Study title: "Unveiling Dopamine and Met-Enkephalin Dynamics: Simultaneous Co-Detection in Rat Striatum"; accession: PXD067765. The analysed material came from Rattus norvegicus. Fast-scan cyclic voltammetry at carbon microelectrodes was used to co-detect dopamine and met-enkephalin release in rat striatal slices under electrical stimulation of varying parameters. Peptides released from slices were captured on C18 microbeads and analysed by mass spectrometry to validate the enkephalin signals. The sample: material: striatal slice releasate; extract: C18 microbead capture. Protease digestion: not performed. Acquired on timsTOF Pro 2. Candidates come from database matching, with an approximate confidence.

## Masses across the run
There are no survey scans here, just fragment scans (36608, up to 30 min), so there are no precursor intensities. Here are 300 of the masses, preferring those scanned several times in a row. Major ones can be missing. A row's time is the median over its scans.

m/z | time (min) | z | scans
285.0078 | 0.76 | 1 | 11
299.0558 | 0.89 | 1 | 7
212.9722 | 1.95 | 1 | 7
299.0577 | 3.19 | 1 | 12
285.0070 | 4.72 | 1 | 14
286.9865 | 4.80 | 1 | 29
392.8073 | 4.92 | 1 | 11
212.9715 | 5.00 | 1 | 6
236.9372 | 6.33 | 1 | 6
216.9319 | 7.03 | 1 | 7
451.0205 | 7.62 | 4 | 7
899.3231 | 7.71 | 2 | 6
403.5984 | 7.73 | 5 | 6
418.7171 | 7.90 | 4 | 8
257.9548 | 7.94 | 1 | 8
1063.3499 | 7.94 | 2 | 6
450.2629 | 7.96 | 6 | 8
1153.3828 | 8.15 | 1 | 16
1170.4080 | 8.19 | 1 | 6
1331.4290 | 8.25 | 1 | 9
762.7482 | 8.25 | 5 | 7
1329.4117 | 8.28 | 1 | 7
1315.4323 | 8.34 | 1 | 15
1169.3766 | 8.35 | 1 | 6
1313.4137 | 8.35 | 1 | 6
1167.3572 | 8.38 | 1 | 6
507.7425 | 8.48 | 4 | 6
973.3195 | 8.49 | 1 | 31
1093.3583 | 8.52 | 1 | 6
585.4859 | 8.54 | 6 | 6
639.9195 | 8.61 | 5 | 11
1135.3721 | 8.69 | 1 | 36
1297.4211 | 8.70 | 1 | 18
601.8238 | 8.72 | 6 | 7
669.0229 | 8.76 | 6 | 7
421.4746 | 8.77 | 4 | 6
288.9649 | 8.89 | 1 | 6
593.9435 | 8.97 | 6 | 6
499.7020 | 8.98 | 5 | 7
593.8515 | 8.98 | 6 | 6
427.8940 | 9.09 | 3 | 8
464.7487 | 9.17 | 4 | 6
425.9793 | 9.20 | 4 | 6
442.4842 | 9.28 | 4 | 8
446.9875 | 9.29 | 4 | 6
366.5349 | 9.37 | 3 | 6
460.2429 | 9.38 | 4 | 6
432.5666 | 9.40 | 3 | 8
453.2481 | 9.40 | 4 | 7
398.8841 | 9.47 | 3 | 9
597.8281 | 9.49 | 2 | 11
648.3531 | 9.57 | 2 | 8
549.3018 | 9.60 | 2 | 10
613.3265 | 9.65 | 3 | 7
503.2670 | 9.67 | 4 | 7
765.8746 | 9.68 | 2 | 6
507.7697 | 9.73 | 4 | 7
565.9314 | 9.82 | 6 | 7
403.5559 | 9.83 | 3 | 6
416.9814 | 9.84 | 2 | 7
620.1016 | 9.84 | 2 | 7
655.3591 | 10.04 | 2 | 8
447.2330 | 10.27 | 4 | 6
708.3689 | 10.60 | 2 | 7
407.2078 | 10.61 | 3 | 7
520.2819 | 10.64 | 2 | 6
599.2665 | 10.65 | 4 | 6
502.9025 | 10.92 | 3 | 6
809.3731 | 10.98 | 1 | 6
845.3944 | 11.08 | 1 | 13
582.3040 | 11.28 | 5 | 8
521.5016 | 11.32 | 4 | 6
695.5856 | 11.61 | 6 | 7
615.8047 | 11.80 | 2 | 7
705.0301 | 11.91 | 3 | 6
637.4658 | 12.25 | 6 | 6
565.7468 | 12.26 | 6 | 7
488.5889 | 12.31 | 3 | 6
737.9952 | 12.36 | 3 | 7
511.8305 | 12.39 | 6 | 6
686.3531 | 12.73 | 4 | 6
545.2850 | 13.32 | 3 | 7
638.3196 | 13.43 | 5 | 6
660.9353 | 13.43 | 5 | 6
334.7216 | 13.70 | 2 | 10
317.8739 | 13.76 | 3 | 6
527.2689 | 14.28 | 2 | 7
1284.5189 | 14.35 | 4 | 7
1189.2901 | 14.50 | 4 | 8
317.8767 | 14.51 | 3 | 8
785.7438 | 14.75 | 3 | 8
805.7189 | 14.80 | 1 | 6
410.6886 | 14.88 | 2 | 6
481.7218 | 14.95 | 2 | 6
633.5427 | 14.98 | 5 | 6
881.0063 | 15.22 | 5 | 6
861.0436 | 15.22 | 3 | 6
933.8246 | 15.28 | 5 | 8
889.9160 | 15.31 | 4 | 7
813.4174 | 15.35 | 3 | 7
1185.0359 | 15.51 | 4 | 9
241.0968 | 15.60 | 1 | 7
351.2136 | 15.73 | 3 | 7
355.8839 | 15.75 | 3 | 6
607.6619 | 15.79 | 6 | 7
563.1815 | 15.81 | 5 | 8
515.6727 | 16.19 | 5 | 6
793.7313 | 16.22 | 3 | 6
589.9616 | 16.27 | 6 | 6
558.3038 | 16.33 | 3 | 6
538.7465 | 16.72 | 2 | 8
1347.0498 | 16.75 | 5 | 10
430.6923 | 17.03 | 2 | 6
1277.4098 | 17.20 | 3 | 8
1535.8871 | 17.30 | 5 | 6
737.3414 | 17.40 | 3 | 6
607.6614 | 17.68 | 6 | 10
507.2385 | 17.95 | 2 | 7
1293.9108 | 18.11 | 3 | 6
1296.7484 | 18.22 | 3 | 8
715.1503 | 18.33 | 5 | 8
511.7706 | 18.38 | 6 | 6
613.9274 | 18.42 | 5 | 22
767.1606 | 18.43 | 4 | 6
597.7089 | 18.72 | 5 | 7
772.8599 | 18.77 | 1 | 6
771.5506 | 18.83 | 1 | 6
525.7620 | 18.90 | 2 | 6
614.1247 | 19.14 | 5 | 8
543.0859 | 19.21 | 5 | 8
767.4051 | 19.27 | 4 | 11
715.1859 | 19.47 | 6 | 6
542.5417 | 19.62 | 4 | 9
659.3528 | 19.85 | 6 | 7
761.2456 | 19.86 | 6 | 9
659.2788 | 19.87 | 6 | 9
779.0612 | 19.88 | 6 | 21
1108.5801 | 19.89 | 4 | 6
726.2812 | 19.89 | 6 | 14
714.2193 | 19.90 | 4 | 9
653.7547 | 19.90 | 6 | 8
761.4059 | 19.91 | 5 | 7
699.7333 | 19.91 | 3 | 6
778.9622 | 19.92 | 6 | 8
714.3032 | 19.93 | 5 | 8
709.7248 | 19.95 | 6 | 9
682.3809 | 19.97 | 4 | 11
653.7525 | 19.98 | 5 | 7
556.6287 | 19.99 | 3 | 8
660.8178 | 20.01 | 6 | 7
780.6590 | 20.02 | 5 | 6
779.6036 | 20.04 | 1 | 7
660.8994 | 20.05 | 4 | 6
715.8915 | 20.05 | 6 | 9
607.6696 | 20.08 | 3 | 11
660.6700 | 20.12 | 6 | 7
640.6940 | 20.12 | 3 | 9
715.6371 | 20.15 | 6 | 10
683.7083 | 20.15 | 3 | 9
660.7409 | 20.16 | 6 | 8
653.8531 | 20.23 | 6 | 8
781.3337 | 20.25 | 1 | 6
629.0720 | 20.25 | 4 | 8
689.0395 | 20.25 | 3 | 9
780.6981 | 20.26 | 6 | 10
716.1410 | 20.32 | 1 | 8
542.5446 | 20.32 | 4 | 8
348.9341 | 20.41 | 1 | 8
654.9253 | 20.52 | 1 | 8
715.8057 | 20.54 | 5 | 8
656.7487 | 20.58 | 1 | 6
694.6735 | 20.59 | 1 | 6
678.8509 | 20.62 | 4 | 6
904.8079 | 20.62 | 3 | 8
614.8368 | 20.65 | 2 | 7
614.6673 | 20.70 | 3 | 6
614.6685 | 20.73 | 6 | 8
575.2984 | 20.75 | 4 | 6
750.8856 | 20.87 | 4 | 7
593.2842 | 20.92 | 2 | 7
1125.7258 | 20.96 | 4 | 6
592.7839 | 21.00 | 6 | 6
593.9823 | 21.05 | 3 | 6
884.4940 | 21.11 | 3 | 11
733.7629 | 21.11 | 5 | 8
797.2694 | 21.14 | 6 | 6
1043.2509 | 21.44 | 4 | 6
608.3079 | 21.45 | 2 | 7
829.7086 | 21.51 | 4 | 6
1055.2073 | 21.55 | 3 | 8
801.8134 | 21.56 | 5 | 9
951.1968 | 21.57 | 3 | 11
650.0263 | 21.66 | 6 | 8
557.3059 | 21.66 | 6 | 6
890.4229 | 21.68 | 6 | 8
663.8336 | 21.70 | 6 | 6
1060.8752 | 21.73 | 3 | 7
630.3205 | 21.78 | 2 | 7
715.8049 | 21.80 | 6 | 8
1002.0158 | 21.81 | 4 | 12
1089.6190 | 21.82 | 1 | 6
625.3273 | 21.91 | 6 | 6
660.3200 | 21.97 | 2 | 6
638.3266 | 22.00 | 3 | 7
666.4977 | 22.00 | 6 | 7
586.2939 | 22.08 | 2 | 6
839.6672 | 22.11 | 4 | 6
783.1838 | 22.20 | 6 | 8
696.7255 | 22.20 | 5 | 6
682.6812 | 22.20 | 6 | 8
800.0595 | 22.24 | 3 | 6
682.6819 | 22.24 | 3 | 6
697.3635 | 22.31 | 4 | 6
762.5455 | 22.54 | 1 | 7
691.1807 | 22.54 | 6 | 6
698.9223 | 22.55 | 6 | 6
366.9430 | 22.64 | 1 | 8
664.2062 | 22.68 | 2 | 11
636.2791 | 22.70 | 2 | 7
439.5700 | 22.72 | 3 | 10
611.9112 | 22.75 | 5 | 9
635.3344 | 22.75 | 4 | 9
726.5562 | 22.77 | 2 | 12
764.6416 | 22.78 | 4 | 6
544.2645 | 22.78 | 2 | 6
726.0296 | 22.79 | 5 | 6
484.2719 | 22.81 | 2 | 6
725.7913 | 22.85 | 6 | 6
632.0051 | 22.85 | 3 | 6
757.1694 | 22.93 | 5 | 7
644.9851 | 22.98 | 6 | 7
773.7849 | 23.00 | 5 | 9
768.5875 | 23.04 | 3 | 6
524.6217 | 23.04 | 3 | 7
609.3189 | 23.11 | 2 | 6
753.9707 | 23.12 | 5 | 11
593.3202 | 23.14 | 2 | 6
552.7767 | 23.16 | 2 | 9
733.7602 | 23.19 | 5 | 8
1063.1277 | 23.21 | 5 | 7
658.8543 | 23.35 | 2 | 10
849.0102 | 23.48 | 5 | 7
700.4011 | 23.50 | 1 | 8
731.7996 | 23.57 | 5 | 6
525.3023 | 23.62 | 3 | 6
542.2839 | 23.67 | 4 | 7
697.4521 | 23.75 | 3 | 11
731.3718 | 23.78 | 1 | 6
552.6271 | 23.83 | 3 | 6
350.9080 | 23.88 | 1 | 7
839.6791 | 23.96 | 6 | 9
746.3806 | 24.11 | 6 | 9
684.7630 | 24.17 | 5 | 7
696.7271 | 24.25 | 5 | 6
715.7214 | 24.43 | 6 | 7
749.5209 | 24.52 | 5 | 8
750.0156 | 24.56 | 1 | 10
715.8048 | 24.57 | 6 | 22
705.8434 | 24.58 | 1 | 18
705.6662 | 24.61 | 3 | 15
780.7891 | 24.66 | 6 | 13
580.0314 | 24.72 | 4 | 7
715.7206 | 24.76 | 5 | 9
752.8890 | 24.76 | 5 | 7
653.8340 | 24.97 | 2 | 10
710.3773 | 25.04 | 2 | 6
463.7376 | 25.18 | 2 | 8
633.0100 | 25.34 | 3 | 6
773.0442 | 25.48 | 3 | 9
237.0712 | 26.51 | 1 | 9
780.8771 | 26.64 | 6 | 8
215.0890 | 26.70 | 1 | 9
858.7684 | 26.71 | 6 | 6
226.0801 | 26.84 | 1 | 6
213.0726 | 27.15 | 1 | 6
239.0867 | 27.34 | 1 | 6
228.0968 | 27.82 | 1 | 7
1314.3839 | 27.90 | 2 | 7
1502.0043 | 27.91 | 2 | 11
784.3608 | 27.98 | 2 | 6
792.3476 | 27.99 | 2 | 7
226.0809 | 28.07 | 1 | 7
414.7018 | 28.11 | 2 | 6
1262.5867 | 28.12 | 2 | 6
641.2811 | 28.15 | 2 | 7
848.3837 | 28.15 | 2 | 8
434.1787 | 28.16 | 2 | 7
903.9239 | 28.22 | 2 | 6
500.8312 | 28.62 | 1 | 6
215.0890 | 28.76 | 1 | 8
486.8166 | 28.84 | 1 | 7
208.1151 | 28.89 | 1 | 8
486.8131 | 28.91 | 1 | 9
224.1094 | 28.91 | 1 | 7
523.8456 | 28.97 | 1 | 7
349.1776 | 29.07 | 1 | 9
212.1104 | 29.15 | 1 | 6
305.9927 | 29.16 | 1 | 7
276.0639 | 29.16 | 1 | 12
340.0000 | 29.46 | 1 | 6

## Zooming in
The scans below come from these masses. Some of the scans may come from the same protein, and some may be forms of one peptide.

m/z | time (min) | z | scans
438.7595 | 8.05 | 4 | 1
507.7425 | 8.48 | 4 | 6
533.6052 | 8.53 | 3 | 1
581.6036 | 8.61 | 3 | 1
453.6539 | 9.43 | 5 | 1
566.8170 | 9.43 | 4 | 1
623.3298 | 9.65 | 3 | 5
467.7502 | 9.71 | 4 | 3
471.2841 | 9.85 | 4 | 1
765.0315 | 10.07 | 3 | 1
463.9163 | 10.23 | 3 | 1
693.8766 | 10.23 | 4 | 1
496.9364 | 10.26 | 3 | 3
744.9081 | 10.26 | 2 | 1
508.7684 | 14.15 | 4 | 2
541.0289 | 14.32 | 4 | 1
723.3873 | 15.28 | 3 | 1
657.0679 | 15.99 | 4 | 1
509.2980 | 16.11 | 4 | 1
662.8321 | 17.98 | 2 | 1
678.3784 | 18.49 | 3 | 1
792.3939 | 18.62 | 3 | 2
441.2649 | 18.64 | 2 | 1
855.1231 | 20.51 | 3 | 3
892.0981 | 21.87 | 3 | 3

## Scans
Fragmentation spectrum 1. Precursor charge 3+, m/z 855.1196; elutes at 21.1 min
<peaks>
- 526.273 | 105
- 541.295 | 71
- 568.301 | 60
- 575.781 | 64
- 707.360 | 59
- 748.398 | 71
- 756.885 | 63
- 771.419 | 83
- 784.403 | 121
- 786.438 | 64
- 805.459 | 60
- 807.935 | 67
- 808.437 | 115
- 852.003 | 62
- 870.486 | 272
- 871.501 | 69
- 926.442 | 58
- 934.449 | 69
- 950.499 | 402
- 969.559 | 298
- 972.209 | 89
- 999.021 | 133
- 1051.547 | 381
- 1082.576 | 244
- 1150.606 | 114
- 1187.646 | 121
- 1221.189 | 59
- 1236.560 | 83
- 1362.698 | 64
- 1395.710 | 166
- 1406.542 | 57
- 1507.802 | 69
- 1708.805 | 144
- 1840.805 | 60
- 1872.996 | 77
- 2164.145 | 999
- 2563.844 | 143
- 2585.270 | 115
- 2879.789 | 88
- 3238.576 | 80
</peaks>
Ion assignments:
b20	2164.145
y9	950.499
y10	1051.547
b9	969.559
b8	870.486
b20 2+	1082.576
b13-H2O	1395.710
b22 2+	1187.646
y11	1150.606
y10 2+	526.273
b7	771.419
b14-NH3 2+	748.398
b8 M+1	871.501
b14 2+	756.885
y6	568.301
b13 2+	707.360
Candidate: DTIKAELVVIEDSVTPREPAPLNG, 0.90

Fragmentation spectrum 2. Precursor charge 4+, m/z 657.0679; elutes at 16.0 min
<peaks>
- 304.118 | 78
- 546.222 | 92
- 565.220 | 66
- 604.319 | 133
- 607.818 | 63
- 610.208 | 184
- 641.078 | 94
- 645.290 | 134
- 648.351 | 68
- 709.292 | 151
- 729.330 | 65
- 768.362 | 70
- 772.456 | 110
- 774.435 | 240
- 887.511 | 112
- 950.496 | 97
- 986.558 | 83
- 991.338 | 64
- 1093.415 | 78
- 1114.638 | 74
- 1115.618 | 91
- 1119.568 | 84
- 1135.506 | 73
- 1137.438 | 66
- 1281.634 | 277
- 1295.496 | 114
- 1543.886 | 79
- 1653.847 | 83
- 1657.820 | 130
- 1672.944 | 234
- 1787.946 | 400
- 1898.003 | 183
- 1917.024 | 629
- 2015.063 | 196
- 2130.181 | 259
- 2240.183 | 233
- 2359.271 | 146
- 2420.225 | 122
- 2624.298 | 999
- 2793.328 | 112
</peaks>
Ion assignments:
y17	1917.024
y16	1787.946
y19	2130.181
y7	774.435
y15	1672.944
y20-H2O	2240.183
b5	610.208
b6	709.292
b6-CH4SO	645.290
y5	604.319
y8	887.511
y14 2+	772.456
y17-NH3 2+	950.496
prec-CH4SO 4+	641.078
b5-CH4SO	546.222
y9	986.558
y14	1543.886
y10	1114.638
Candidate: M(+15.99)GYQNVEDEAETKKVLGLQDTIK, 0.90

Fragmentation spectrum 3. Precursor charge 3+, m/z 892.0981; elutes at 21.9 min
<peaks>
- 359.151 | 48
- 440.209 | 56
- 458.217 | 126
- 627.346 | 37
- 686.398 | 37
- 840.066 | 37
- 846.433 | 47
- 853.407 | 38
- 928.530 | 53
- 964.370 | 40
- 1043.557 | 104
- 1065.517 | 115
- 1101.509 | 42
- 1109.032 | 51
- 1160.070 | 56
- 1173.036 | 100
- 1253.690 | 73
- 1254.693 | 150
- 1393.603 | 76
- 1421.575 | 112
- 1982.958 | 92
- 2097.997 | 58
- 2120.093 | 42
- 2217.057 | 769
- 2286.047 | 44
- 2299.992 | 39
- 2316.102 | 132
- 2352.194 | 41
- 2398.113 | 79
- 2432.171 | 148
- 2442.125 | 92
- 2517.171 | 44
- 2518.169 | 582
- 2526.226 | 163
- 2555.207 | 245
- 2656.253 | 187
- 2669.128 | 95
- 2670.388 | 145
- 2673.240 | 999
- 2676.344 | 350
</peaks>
Ion assignments:
y19	2217.057
y22	2518.169
b23	2555.207
y20	2316.102
b5	458.217
y18 2+	1065.517
b13	1421.575
y9	1043.557
b21 2+	1173.036
y17	1982.958
b22	2442.125
a13	1393.603
y11	1253.690
b5-H2O	440.209
y8	928.530
y19 2+	1109.032
b4	359.151
y6	686.398
y22 3+	840.066
y11 2+	627.346
Candidate: GVSDVSFDSDHQFPLDELKIDPLT, 0.99

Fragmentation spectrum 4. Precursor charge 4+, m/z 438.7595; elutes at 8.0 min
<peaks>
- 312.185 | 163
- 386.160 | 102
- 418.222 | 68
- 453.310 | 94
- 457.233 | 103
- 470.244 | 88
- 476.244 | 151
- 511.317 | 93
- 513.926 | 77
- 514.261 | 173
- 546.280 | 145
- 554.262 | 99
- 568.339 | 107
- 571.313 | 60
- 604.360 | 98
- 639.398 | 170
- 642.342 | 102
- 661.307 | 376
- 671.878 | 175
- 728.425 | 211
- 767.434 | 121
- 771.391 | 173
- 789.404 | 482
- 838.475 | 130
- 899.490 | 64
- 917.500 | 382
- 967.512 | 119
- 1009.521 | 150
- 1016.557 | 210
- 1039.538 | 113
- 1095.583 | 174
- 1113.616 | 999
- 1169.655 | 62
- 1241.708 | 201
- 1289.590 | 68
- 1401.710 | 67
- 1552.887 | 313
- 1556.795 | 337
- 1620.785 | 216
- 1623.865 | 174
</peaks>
Ion assignments:
y10	1113.616
y7	789.404
y8	917.500
y6	661.307
y14	1552.887
y13 2+	728.425
y9	1016.557
y11	1241.708
y12 2+	671.878
y10-H2O	1095.583
y7-H2O	771.391
internal PLT	312.185
y5	546.280
internal PVKKD	568.339
y4-H2O	457.233
internal DAQA	386.160
internal KPVK	453.310
b5	511.317
y8-H2O	899.490
Candidate: KAPLTKPVKKDAQAEK, 0.99

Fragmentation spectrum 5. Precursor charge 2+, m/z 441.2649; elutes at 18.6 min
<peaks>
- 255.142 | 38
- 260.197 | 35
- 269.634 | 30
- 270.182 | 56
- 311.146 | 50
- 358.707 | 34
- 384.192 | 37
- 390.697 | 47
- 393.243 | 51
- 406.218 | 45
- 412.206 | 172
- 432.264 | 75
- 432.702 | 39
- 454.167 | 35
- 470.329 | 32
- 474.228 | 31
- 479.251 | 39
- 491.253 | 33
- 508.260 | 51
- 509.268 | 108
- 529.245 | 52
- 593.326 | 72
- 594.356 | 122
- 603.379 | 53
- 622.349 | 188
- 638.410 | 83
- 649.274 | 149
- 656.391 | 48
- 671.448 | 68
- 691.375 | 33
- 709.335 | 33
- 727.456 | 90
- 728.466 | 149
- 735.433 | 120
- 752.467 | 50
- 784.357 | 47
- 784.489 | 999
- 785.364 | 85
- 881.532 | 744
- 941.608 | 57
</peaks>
Ion assignments:
y8	784.489
prec	881.532
b7	622.349
b5	412.206
a7	594.356
b8	735.433
b6	509.268
y7	727.456
prec-H2O 2+	432.264
y5-H2O 2+	270.182
y2	260.197
b6-H2O	491.253
y4	470.329
Candidate: PGGLSPLLK, 0.75

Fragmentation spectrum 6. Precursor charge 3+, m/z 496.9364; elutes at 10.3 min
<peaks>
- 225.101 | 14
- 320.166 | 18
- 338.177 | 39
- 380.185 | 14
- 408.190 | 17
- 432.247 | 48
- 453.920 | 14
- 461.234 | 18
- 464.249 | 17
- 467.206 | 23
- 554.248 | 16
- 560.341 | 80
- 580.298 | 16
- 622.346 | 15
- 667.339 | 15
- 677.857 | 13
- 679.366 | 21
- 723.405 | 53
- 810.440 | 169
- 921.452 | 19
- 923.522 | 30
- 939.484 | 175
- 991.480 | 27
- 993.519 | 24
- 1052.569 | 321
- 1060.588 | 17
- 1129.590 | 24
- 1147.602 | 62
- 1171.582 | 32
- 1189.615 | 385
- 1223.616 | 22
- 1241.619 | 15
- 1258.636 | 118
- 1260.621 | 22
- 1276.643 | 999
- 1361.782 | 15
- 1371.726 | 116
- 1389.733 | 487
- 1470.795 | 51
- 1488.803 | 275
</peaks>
Ion assignments:
y10	1276.643
y11	1389.733
y9	1189.615
y8	1052.569
prec	1488.803
y7	939.484
y6	810.440
y10-H2O	1258.636
y11-H2O	1371.726
y4	560.341
y5	723.405
y3	432.247
internal LSH	338.177
y9-H2O	1171.582
b6	679.366
y7-H2O	921.452
internal LSH-H2O	320.166
y7-H2O 2+	461.234
internal HLE	380.185
Candidate: VLSHLESYKKRE, 0.99

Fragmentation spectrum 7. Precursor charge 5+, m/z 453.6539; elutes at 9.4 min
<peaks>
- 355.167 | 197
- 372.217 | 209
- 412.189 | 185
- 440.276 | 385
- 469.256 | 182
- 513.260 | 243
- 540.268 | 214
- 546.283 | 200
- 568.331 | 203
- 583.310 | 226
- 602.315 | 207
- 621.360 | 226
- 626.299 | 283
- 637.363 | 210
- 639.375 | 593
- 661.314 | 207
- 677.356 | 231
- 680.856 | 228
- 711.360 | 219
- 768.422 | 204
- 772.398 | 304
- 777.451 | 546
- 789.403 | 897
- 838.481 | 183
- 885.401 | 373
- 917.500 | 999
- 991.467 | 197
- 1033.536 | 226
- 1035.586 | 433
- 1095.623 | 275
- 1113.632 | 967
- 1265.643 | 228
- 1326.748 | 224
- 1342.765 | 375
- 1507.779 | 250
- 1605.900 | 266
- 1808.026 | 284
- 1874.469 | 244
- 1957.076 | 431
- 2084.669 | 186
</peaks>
Relative to scan 4, this peptide measures about 512.22 Da heavier. Recurring here: that scan's y5, y6, y7, y8 and y10.
Ion assignments:
y8	917.500
y10	1113.632
y7	789.403
internal PVKKDA	639.375
y12	1342.765
y10-H2O	1095.623
y15-H2O	1605.900
y11 2+	621.360
internal PAADGK	540.268
internal KKD	372.217
y6	661.314
y14-NH3 2+	768.422
y5	546.283
Candidate: TPAADGKAPLTKPVKKDAQAEK, 0.90

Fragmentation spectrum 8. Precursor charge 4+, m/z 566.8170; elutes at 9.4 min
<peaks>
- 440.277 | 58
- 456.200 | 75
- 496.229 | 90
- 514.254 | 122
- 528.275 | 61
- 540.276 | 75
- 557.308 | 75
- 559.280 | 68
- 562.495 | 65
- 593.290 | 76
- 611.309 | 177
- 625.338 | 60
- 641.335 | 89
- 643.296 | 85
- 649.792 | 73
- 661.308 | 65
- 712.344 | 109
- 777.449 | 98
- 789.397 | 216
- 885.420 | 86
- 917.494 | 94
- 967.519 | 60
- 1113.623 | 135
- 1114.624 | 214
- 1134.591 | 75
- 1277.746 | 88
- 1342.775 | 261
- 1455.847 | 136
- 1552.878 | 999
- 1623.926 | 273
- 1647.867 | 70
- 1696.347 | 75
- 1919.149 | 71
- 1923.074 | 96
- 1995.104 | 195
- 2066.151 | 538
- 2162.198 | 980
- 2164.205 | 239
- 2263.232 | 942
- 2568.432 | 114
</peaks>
Same neutral mass as scan 7, in a different charge state and at about the same time. The peaks in common include that scan's y6, y7, y8, y10 and y12.
Ion assignments:
y14	1552.878
y20	2066.151
y15	1623.926
y12	1342.775
y7	789.397
y19	1995.104
y13	1455.847
y10	1113.623
b8	712.344
y8	917.494
b7	641.335
y6-H2O	643.296
y10 2+	557.308
b5	456.200
b12-NH3	1134.591
internal PAADGK	540.276
y6	661.308
y5-H2O	528.275
internal PLTK	440.277
Candidate: TPAADGKAPLTKPVKKDAQAEK, 0.99

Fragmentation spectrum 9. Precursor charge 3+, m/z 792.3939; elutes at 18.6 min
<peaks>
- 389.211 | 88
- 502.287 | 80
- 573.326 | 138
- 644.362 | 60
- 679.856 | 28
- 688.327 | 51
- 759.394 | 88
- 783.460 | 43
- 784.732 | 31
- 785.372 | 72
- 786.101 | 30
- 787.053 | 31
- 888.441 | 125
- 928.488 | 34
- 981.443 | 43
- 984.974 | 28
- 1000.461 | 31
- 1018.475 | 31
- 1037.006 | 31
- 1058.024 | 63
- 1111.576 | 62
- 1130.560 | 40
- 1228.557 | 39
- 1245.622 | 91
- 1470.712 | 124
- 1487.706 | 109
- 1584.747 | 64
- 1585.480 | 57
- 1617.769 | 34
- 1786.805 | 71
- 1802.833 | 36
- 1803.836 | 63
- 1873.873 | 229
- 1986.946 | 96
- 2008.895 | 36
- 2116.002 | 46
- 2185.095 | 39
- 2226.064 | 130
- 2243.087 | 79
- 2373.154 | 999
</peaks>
Ion assignments:
b17	1873.873
b5	573.326
b20-NH3	2226.064
y8	888.441
b13-NH3	1470.712
b13	1487.706
b18	1986.946
b11	1245.622
y3	389.211
y7	759.394
y4	502.287
b20	2243.087
b19 2+	1058.024
b16 M+1	1803.836
y6	644.362
b10	1130.560
b11-NH3	1228.557
b16	1802.833
y9-NH3	1000.461
b12 2+	679.856
b18-H2O 2+	984.974
Candidate: QPHIPLIDDTDLEEDAALKQN, 0.99

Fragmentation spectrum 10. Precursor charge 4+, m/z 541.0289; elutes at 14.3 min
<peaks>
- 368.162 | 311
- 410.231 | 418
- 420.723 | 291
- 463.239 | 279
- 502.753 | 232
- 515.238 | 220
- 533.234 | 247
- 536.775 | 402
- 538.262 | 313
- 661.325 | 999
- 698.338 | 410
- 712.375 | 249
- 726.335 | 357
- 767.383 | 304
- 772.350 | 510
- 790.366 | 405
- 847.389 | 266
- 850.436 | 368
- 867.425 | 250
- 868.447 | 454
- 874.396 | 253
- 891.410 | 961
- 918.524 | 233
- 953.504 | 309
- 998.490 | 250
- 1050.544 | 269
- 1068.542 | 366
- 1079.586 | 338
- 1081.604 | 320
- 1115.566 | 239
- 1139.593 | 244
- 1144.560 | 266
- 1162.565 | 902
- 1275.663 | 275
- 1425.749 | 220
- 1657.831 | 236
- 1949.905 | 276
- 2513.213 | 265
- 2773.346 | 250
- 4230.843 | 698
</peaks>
Ion assignments:
y5	661.325
y7	891.410
y10	1162.565
y6-H2O	772.350
b9-H2O	868.447
b4-H2O	410.231
y6	790.366
prec-NH3 4+	536.775
b11-H2O	1068.542
y9 2+	538.262
b8-H2O	767.383
y11	1275.663
y10-H2O	1144.560
y7-NH3	874.396
y16 2+	867.425
b19 2+	998.490
y4	533.234
b12-H2O	1139.593
y8 2+	502.753
Candidate: EAKVKGDGTISAITEKETHF, 0.99

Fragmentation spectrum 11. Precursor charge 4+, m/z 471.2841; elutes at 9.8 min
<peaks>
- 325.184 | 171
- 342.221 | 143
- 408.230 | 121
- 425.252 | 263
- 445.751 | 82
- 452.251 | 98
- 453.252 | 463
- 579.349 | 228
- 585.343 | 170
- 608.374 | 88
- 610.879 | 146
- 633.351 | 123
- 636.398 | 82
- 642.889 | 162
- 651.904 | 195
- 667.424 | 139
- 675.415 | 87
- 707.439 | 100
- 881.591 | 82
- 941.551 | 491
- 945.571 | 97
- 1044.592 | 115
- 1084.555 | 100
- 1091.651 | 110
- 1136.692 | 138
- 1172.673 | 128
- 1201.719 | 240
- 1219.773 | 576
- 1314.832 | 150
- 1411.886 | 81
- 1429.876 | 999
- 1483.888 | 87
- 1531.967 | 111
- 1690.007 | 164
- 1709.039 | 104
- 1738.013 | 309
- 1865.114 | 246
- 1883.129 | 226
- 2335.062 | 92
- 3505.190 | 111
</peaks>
Ion assignments:
y12	1429.876
y10	1219.773
b4	453.252
a4	425.252
y10-H2O	1201.719
b15 3+	579.349
b11 2+	651.904
b3	325.184
b11-H2O 2+	642.889
y11-H2O	1314.832
b10-NH3	1172.673
b9-NH3	1044.592
y9	1091.651
y15-NH3	1709.039
b12-NH3 2+	707.439
y4	452.251
b13-H2O	1483.888
y6-H2O	675.415
y12-H2O	1411.886
Candidate: RPAQPLKNRKIKASFK, 0.90

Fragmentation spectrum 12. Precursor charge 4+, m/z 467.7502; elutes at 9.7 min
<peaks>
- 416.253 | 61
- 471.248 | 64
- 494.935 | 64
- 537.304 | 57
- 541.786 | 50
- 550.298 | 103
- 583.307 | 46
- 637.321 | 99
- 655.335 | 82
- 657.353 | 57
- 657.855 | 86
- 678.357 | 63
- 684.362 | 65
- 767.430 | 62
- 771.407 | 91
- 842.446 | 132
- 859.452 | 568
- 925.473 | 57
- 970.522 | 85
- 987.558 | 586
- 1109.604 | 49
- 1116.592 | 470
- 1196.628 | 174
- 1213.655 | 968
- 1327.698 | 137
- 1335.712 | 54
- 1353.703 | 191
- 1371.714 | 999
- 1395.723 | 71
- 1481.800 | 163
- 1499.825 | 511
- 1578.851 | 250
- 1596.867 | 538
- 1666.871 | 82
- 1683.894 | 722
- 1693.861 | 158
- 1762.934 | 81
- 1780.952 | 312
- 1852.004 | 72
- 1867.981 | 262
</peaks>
Ion assignments:
y13	1371.714
y11	1213.655
y16	1683.894
y9	987.558
y8	859.452
y15	1596.867
y14	1499.825
y10	1116.592
y17	1780.952
prec	1867.981
y15-H2O	1578.851
y13-H2O	1353.703
y11-NH3	1196.628
y14-H2O	1481.800
b17	1693.861
y16 2+	842.446
y10-NH3 2+	550.298
b7-H2O	637.321
y7-NH3	771.407
y12 2+	657.855
y9-NH3	970.522
b7	655.335
y16-NH3	1666.871
y17-H2O	1762.934
y6-NH3	684.362
y4	416.253
Candidate: SPSPKGTPEKASERAGLR, 0.99

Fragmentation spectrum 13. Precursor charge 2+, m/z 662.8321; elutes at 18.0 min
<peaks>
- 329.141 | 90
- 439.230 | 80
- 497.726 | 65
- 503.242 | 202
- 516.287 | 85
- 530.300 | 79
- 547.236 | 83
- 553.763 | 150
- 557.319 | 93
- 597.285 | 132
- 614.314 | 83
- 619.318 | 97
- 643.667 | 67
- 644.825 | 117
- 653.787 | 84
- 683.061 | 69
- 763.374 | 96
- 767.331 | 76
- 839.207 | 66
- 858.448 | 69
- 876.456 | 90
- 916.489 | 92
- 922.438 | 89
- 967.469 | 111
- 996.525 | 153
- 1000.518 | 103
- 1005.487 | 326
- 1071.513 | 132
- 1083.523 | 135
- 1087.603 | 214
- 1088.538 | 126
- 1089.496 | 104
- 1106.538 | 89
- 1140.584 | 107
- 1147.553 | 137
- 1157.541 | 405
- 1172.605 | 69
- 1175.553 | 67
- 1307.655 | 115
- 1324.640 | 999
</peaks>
Ion assignments:
b10	1005.487
b10 2+	503.242
y9	996.525
b11 2+	553.763
b12 2+	597.285
b11-H2O	1088.538
y11	1140.584
y12 2+	619.318
b8	763.374
b9	876.456
b4	329.141
b11	1106.538
b9-H2O	858.448
b12-H2O	1175.553
Candidate: SPGSPIHSLETSL, 0.98

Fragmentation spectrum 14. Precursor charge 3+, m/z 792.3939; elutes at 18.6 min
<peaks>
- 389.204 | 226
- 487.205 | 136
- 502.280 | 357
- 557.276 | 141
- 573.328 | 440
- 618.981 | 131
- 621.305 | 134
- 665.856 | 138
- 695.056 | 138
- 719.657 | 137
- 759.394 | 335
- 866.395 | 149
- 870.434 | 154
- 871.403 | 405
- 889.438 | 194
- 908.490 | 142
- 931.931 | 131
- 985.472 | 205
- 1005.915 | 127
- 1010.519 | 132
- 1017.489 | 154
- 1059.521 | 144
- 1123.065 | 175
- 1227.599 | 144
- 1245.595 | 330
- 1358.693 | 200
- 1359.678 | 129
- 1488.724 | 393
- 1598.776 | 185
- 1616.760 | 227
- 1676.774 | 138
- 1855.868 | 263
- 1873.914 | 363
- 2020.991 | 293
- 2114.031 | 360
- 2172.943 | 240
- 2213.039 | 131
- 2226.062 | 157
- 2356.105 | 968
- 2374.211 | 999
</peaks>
The same precursor as scan 9 and at about the same time. Shared peaks include that scan's b5, b11, y3, y4 and y7.
Ion assignments:
b5	573.328
y8-NH3	871.403
b17	1873.914
y4	502.280
y7	759.394
b11	1245.595
b17-H2O	1855.868
b14	1616.760
y3	389.204
b18-NH3 2+	985.472
b12	1358.693
b14-H2O	1598.776
b20-NH3	2226.062
y9	1017.489
y8-H2O	870.434
b15 2+	866.395
b11-H2O	1227.599
b10-NH3 2+	557.276
internal DLEE	487.205
b12 M+1	1359.678
Candidate: QPHIPLIDDTDLEEDAALKQN, 0.90

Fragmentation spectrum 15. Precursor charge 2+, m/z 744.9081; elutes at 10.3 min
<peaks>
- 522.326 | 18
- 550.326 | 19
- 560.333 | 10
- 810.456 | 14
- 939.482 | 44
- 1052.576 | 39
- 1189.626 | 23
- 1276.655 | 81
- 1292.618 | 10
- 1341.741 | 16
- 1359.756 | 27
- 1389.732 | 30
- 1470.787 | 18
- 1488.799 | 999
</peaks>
The same neutral mass as scan 6, at another charge and at about the same time. Recurring here: that scan's y4, y6, y7, y8, y9, y10 and y11.
Ion assignments:
prec	1488.799
y10	1276.655
y7	939.482
y8	1052.576
y11	1389.732
y9	1189.626
b5	550.326
b11	1341.741
y6	810.456
y4	560.333
Candidate: VLSHLESYKKRE, 0.99

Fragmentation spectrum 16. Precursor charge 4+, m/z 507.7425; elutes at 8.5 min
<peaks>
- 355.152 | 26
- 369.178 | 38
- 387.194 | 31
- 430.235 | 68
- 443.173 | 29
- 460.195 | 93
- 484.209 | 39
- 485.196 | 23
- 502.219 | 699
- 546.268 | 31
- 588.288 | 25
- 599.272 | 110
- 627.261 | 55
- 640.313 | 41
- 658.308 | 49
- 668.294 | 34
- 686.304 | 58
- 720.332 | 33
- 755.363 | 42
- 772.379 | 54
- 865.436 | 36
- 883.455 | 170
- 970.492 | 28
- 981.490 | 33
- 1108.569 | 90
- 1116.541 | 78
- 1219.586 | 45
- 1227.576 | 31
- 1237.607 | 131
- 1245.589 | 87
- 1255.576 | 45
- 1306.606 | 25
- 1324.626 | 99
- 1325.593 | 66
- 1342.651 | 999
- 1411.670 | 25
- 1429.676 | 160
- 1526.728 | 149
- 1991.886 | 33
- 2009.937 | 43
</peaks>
Ion assignments:
y11	1342.651
b4	502.219
y12	1429.676
y13	1526.728
b5	599.272
y11-H2O	1324.626
y4	460.195
y10	1245.589
y9	1116.541
b6	686.304
internal PEERD	627.261
a6	658.308
y13-NH3 2+	755.363
b4-H2O	484.209
b3-H2O	369.178
b6-H2O	668.294
y10-H2O	1227.576
b3	387.194
y4-NH3	443.173
y8-NH3	970.492
internal PQE	355.152
y12-H2O	1411.670
y5	588.288
b4-NH3	485.196
Candidate: RETDPSPEERDKKPQES, 0.99

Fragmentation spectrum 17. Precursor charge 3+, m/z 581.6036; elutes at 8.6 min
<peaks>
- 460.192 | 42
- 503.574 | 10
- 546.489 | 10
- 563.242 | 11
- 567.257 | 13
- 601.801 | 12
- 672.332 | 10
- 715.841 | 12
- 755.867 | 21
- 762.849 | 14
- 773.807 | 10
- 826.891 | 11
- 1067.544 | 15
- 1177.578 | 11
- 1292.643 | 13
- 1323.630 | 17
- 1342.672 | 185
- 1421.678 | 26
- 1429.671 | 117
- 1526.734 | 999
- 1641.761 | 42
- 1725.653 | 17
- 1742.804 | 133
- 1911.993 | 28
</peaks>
Relative to scan 16, this peptide measures about 285.15 Da lighter. Recurring here: that scan's y4, y11, y12 and y13.
Ion assignments:
y13	1526.734
y11	1342.672
prec	1742.804
y12	1429.671
y4	460.192
y14	1641.761
Candidate: TDPSPEERDKKPQES, 0.90

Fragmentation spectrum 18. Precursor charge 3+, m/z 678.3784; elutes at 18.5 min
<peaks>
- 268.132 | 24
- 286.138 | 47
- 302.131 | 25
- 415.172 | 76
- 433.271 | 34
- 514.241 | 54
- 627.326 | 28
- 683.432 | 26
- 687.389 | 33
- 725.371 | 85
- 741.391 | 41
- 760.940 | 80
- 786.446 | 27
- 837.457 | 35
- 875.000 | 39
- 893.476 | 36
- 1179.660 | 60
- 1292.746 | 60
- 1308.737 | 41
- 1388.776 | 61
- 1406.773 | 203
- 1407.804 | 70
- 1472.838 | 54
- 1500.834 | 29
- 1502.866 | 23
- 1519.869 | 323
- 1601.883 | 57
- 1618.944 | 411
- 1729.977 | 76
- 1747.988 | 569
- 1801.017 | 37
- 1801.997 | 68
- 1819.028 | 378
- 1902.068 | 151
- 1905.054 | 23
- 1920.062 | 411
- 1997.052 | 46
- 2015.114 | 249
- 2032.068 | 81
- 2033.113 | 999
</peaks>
Ion assignments:
prec	2033.113
y15	1747.988
y14	1618.944
y17	1920.062
y16	1819.028
y13	1519.869
y12	1406.773
y17-H2O	1902.068
y6	725.371
b4	415.172
y15-H2O	1729.977
y16-NH3	1801.997
y12-H2O	1388.776
y11	1292.746
y10	1179.660
y14-NH3	1601.883
b5	514.241
b3	286.138
b12	1308.737
y16-H2O	1801.017
b16 2+	893.476
y4	433.271
b6	627.326
internal TAE	302.131
b3-H2O	268.132
y13-NH3	1502.866
Candidate: (+42.01)-ATAEVLNIGRKLYEGKTK, 0.99

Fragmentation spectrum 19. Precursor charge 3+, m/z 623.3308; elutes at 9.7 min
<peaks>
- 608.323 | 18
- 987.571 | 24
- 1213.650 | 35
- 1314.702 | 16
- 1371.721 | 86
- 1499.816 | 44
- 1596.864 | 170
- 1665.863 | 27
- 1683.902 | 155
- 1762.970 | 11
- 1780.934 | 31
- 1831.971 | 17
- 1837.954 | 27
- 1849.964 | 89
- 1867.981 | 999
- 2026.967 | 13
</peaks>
The same neutral mass as scan 12, in a different charge state and at about the same time. The peaks in common include that scan's y9, y11, y13, y14, y15, y16 and y17.
Ion assignments:
prec	1867.981
y15	1596.864
y16	1683.902
y13	1371.721
y14	1499.816
y11	1213.650
y17	1780.934
y9	987.571
y12	1314.702
Candidate: SPSPKGTPEKASERAGLR, 0.90

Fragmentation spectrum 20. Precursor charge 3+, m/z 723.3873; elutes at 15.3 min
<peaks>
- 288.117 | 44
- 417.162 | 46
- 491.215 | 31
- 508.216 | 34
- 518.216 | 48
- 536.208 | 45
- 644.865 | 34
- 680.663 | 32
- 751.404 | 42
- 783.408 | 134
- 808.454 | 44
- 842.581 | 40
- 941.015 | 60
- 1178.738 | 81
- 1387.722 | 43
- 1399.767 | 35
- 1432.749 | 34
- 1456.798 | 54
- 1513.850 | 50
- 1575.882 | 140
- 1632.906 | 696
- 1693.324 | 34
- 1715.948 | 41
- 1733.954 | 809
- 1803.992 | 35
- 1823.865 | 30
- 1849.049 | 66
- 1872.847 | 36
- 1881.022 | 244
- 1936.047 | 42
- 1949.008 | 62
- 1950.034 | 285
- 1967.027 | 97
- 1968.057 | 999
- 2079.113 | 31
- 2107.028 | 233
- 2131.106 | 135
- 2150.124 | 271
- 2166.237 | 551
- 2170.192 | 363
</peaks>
Ion assignments:
y18	1968.057
y16	1733.954
y15	1632.906
y18-H2O	1950.034
y17	1881.022
y14	1575.882
y10	1178.738
y17 2+	941.015
b5-H2O	518.216
b3	288.117
y16-H2O	1715.948
y7	842.581
Candidate: AESFTGGPQDAHQKRVLLLT, 0.90

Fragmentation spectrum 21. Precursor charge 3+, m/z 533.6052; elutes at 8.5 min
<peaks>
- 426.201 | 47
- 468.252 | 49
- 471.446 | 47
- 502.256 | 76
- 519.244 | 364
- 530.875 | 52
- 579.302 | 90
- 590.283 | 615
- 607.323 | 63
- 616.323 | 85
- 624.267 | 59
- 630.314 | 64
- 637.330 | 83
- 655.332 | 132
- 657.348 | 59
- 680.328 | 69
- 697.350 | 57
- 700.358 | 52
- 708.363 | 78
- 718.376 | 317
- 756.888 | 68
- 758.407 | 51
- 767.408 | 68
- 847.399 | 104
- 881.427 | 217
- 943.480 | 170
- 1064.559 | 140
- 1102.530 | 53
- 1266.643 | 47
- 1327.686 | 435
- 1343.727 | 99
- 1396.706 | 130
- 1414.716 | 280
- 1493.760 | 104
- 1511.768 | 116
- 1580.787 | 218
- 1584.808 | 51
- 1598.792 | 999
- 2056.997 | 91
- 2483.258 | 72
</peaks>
Relative to scan 19, the neutral mass is about 269.18 Da lighter. Moved by the same mass: that scan's y13 to 1102.530 (y11 here), y15 to 1327.686 (y13 here), y16 to 1414.716 (y14 here), y17 to 1511.768 (y15 here).
Ion assignments:
prec	1598.792
y6	590.283
y13	1327.686
y5	519.244
y7	718.376
y14	1414.716
b9	881.427
b7	655.332
y14-H2O	1396.706
y15	1511.768
y15-H2O	1493.760
b7-H2O	637.330
y11	1102.530
y7-H2O	700.358
Candidate: SPSPKGTPEKASERAG, 0.99

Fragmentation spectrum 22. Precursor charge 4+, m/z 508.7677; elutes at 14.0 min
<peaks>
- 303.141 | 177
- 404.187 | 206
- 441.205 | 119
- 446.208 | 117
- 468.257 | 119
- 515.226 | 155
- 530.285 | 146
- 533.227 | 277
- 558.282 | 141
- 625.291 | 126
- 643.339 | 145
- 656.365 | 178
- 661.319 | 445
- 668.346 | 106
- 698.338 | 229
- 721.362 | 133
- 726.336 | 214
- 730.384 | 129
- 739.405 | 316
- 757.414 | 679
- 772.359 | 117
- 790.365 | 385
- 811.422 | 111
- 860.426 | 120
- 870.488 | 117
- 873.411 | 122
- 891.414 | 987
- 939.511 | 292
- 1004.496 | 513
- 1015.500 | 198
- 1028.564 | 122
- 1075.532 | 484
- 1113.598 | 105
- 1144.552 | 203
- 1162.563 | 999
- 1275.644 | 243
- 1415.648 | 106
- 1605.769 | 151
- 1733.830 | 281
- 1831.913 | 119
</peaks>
Compared with scan 10, the neutral mass is about 129.04 Da lighter. Recurring here: that scan's y4, y5, y6, y7, y10 and y11.
Ion assignments:
y10	1162.563
y7	891.414
b8	757.414
y8	1004.496
y9	1075.532
y5	661.319
y6	790.365
b8-H2O	739.405
b10-H2O	939.511
y16	1733.830
y4	533.227
y11	1275.644
y3	404.187
y10-H2O	1144.552
b7	656.365
y2	303.141
y4-H2O	515.226
y15	1605.769
b11	1028.564
y7-H2O	873.411
y7 2+	446.208
y6-H2O	772.359
b9	870.488
Candidate: AKVKGDGTISAITEKETHF, 0.99

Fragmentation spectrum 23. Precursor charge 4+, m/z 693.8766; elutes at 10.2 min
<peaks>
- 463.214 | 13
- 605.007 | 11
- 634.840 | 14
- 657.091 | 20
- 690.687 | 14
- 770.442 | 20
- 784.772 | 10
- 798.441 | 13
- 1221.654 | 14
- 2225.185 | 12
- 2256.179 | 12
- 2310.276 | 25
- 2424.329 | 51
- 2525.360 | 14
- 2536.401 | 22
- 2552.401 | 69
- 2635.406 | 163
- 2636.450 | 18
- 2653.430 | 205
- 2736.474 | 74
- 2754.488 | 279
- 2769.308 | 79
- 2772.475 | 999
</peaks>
Ion assignments:
prec	2772.475
b23	2653.430
b23-H2O	2635.406
b22	2552.401
b21	2424.329
b20	2310.276
b7	770.442
b23-NH3	2636.450
y4	463.214
Candidate: AEKKLAEKEAKQKELSEKQLNQTT, 0.60

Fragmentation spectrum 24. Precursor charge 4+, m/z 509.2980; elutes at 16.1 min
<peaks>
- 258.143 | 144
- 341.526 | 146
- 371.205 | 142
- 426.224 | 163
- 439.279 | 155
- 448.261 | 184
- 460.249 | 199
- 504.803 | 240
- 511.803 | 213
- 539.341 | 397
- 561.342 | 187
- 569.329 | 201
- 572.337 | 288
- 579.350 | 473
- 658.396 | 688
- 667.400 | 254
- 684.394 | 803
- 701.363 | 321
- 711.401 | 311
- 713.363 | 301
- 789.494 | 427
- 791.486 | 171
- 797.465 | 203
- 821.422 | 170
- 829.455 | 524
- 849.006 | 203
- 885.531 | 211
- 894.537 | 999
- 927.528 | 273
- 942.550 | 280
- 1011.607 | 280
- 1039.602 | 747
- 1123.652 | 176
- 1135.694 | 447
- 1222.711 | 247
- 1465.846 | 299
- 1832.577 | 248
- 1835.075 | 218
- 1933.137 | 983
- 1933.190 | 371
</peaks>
Ion assignments:
y8	894.537
y18	1933.137
y6	684.394
y5-H2O	579.350
y10	1135.694
internal PISIK	539.341
y13	1465.846
y6-NH3	667.400
y11	1222.711
prec-H2O 4+	504.803
y7	797.465
b6	569.329
b11-NH3	1123.652
internal GSL	258.143
Candidate: TPGSLLKDSKIPISIKHLS, 0.90

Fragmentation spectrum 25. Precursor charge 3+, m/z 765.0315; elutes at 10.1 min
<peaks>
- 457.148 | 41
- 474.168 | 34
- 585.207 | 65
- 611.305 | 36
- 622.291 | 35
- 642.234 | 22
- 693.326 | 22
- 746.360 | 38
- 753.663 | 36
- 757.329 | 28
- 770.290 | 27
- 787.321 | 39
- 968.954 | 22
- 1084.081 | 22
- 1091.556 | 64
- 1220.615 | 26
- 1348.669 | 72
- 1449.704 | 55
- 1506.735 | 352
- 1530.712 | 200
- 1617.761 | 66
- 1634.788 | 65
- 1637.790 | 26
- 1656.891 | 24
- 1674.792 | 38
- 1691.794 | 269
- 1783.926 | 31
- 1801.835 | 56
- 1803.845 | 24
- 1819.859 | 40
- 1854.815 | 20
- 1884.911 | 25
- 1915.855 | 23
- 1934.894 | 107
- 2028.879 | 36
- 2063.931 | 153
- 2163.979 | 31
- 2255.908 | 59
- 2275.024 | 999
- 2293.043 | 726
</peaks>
Ion assignments:
prec	2293.043
y16	1506.735
y18	1691.794
y21	2063.931
y20	1934.894
y14	1348.669
y17-NH3	1617.761
y17	1634.788
b5-NH3	585.207
y12	1091.556
y19-H2O	1801.835
y15	1449.704
b4-NH3	457.148
y19	1819.859
b7	787.321
y18-NH3	1674.792
y8-H2O	746.360
b21-NH3	2028.879
y6	622.291
b4	474.168
b7-NH3	770.290
y13	1220.615
b6-NH3	642.234
y7	693.326
Candidate: QTEDQGQGTQEGAAKAATASDTK, 0.90

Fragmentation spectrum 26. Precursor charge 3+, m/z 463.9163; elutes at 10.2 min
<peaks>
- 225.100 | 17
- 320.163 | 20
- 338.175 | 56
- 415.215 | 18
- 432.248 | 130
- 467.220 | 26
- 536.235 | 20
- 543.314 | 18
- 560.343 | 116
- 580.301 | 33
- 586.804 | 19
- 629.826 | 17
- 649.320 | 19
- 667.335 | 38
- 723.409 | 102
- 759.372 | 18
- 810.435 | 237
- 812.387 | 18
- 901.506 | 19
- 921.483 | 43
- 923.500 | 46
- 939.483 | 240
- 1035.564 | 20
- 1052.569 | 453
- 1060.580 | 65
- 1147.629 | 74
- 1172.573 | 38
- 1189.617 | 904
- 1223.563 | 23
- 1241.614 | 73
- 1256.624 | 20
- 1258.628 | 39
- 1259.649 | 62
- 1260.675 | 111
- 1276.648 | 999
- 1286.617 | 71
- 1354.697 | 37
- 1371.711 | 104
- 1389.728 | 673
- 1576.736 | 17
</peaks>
Relative to scan 6, the neutral mass is about 99.06 Da lighter. Shared peaks include scan 6's y3, y4, y5, y6, y7, y8, y9 and y10. Shifted by that mass: that scan's b6 to 580.301 (b5 here).
Ion assignments:
y10	1276.648
y9	1189.617
prec	1389.728
y8	1052.569
y7	939.483
y6	810.435
y3	432.248
y4	560.343
y5	723.409
y10-NH3	1259.649
b3	338.175
y7-H2O	921.483
y10-H2O	1258.628
y9-NH3	1172.573
b6	667.335
b5	580.301
internal SHLE	467.220
b3-H2O	320.163
b6-H2O	649.320
y9-NH3 2+	586.804
y4-NH3	543.314
b7-H2O	812.387
y3-NH3	415.215
y10-H2O 2+	629.826
Candidate: LSHLESYKKRE, 0.99

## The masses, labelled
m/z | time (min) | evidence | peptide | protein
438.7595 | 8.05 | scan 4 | KAPLTKPVKKDAQAEK | Cend1
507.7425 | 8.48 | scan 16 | RETDPSPEERDKKPQES | Epb41l1
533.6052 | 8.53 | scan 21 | SPSPKGTPEKASERAG | Epb41l1
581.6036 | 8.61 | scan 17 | TDPSPEERDKKPQES | Epb41l1
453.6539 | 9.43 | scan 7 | TPAADGKAPLTKPVKKDAQAEK | Cend1
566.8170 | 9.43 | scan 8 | TPAADGKAPLTKPVKKDAQAEK | Cend1
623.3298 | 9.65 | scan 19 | SPSPKGTPEKASERAGLR | Epb41l1
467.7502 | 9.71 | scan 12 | SPSPKGTPEKASERAGLR | Epb41l1
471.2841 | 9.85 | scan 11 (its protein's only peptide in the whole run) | RPAQPLKNRKIKASFK | Ca2 (rests on one peptide)
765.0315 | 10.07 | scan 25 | QTEDQGQGTQEGAAKAATASDTK | Amer2
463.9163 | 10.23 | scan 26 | LSHLESYKKRE | Cox8a
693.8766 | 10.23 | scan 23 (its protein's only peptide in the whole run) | AEKKLAEKEAKQKELSEKQLNQTT (uncertain) | Kars1, if the peptide is right (rests on one peptide)
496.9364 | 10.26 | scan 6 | VLSHLESYKKRE | Cox8a
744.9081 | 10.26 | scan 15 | VLSHLESYKKRE | Cox8a
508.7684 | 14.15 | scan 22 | AKVKGDGTISAITEKETHF | Slc6a11
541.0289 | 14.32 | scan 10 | EAKVKGDGTISAITEKETHF | Slc6a11
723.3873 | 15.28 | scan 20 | AESFTGGPQDAHQKRVLLLT | Crtc1
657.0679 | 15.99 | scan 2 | M(+15.99)GYQNVEDEAETKKVLGLQDTIK | Palm
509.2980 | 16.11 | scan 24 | TPGSLLKDSKIPISIKHLS | Amer2
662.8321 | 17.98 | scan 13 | SPGSPIHSLETSL | Atp2b2 (or a close relative)
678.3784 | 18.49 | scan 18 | (+42.01)-ATAEVLNIGRKLYEGKTK | Paics
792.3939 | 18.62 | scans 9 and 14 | QPHIPLIDDTDLEEDAALKQN | Atp2b2
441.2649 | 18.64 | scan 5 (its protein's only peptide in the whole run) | PGGLSPLLK (uncertain) | Cdc42ep2, if the peptide is right (rests on one peptide)
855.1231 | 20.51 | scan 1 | DTIKAELVVIEDSVTPREPAPLNG | Palm
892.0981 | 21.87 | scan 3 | GVSDVSFDSDHQFPLDELKIDPLT | Crtc1

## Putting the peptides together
- Scans 1 and 2: 2 peptides of Paralemmin-1 (Palm, Q920Q0). These scans cover residues 302-344 of its 383 residues.
- Scans 3 and 20: 2 peptides of CREB-regulated transcription coactivator 1 (Crtc1, Q157S1). These scans cover residues 165-184 and 579-602 of its 630 residues.
- Scans 4, 7 and 8: 2 peptides of Cell cycle exit and neuronal differentiation protein 1 (Cend1, Q5FVI4). These scans cover residues 27-48 of its 149 residues.
- Scans 6, 15 and 26: 2 peptides of Cytochrome c oxidase subunit 8A, mitochondrial (Cox8a, P80433). These scans cover residues 58-69 of its 69 residues.
- Scans 9, 13 and 14: 2 peptides of Plasma membrane calcium-transporting ATPase 2 (Atp2b2, P11506). These scans cover residues 1179-1199 and 1231-1243 of its 1243 residues. 1 of the peptides could also come from a close relative.
- Scans 10 and 22: 2 peptides of Sodium- and chloride-dependent GABA transporter 3 (Slc6a11, P31647). These scans cover residues 608-627 of its 627 residues.
- Scans 12, 16, 17, 19 and 21: 4 peptides of Band 4.1-like protein 1 (Epb41l1, Q9WTP0). These scans cover residues 544-561 and 863-879 of its 879 residues.
- Scans 24 and 25: 2 peptides of APC membrane recruitment protein 2 (Amer2, A0A0G2JWK6). These scans cover residues 388-410 and 541-559 of its 614 residues.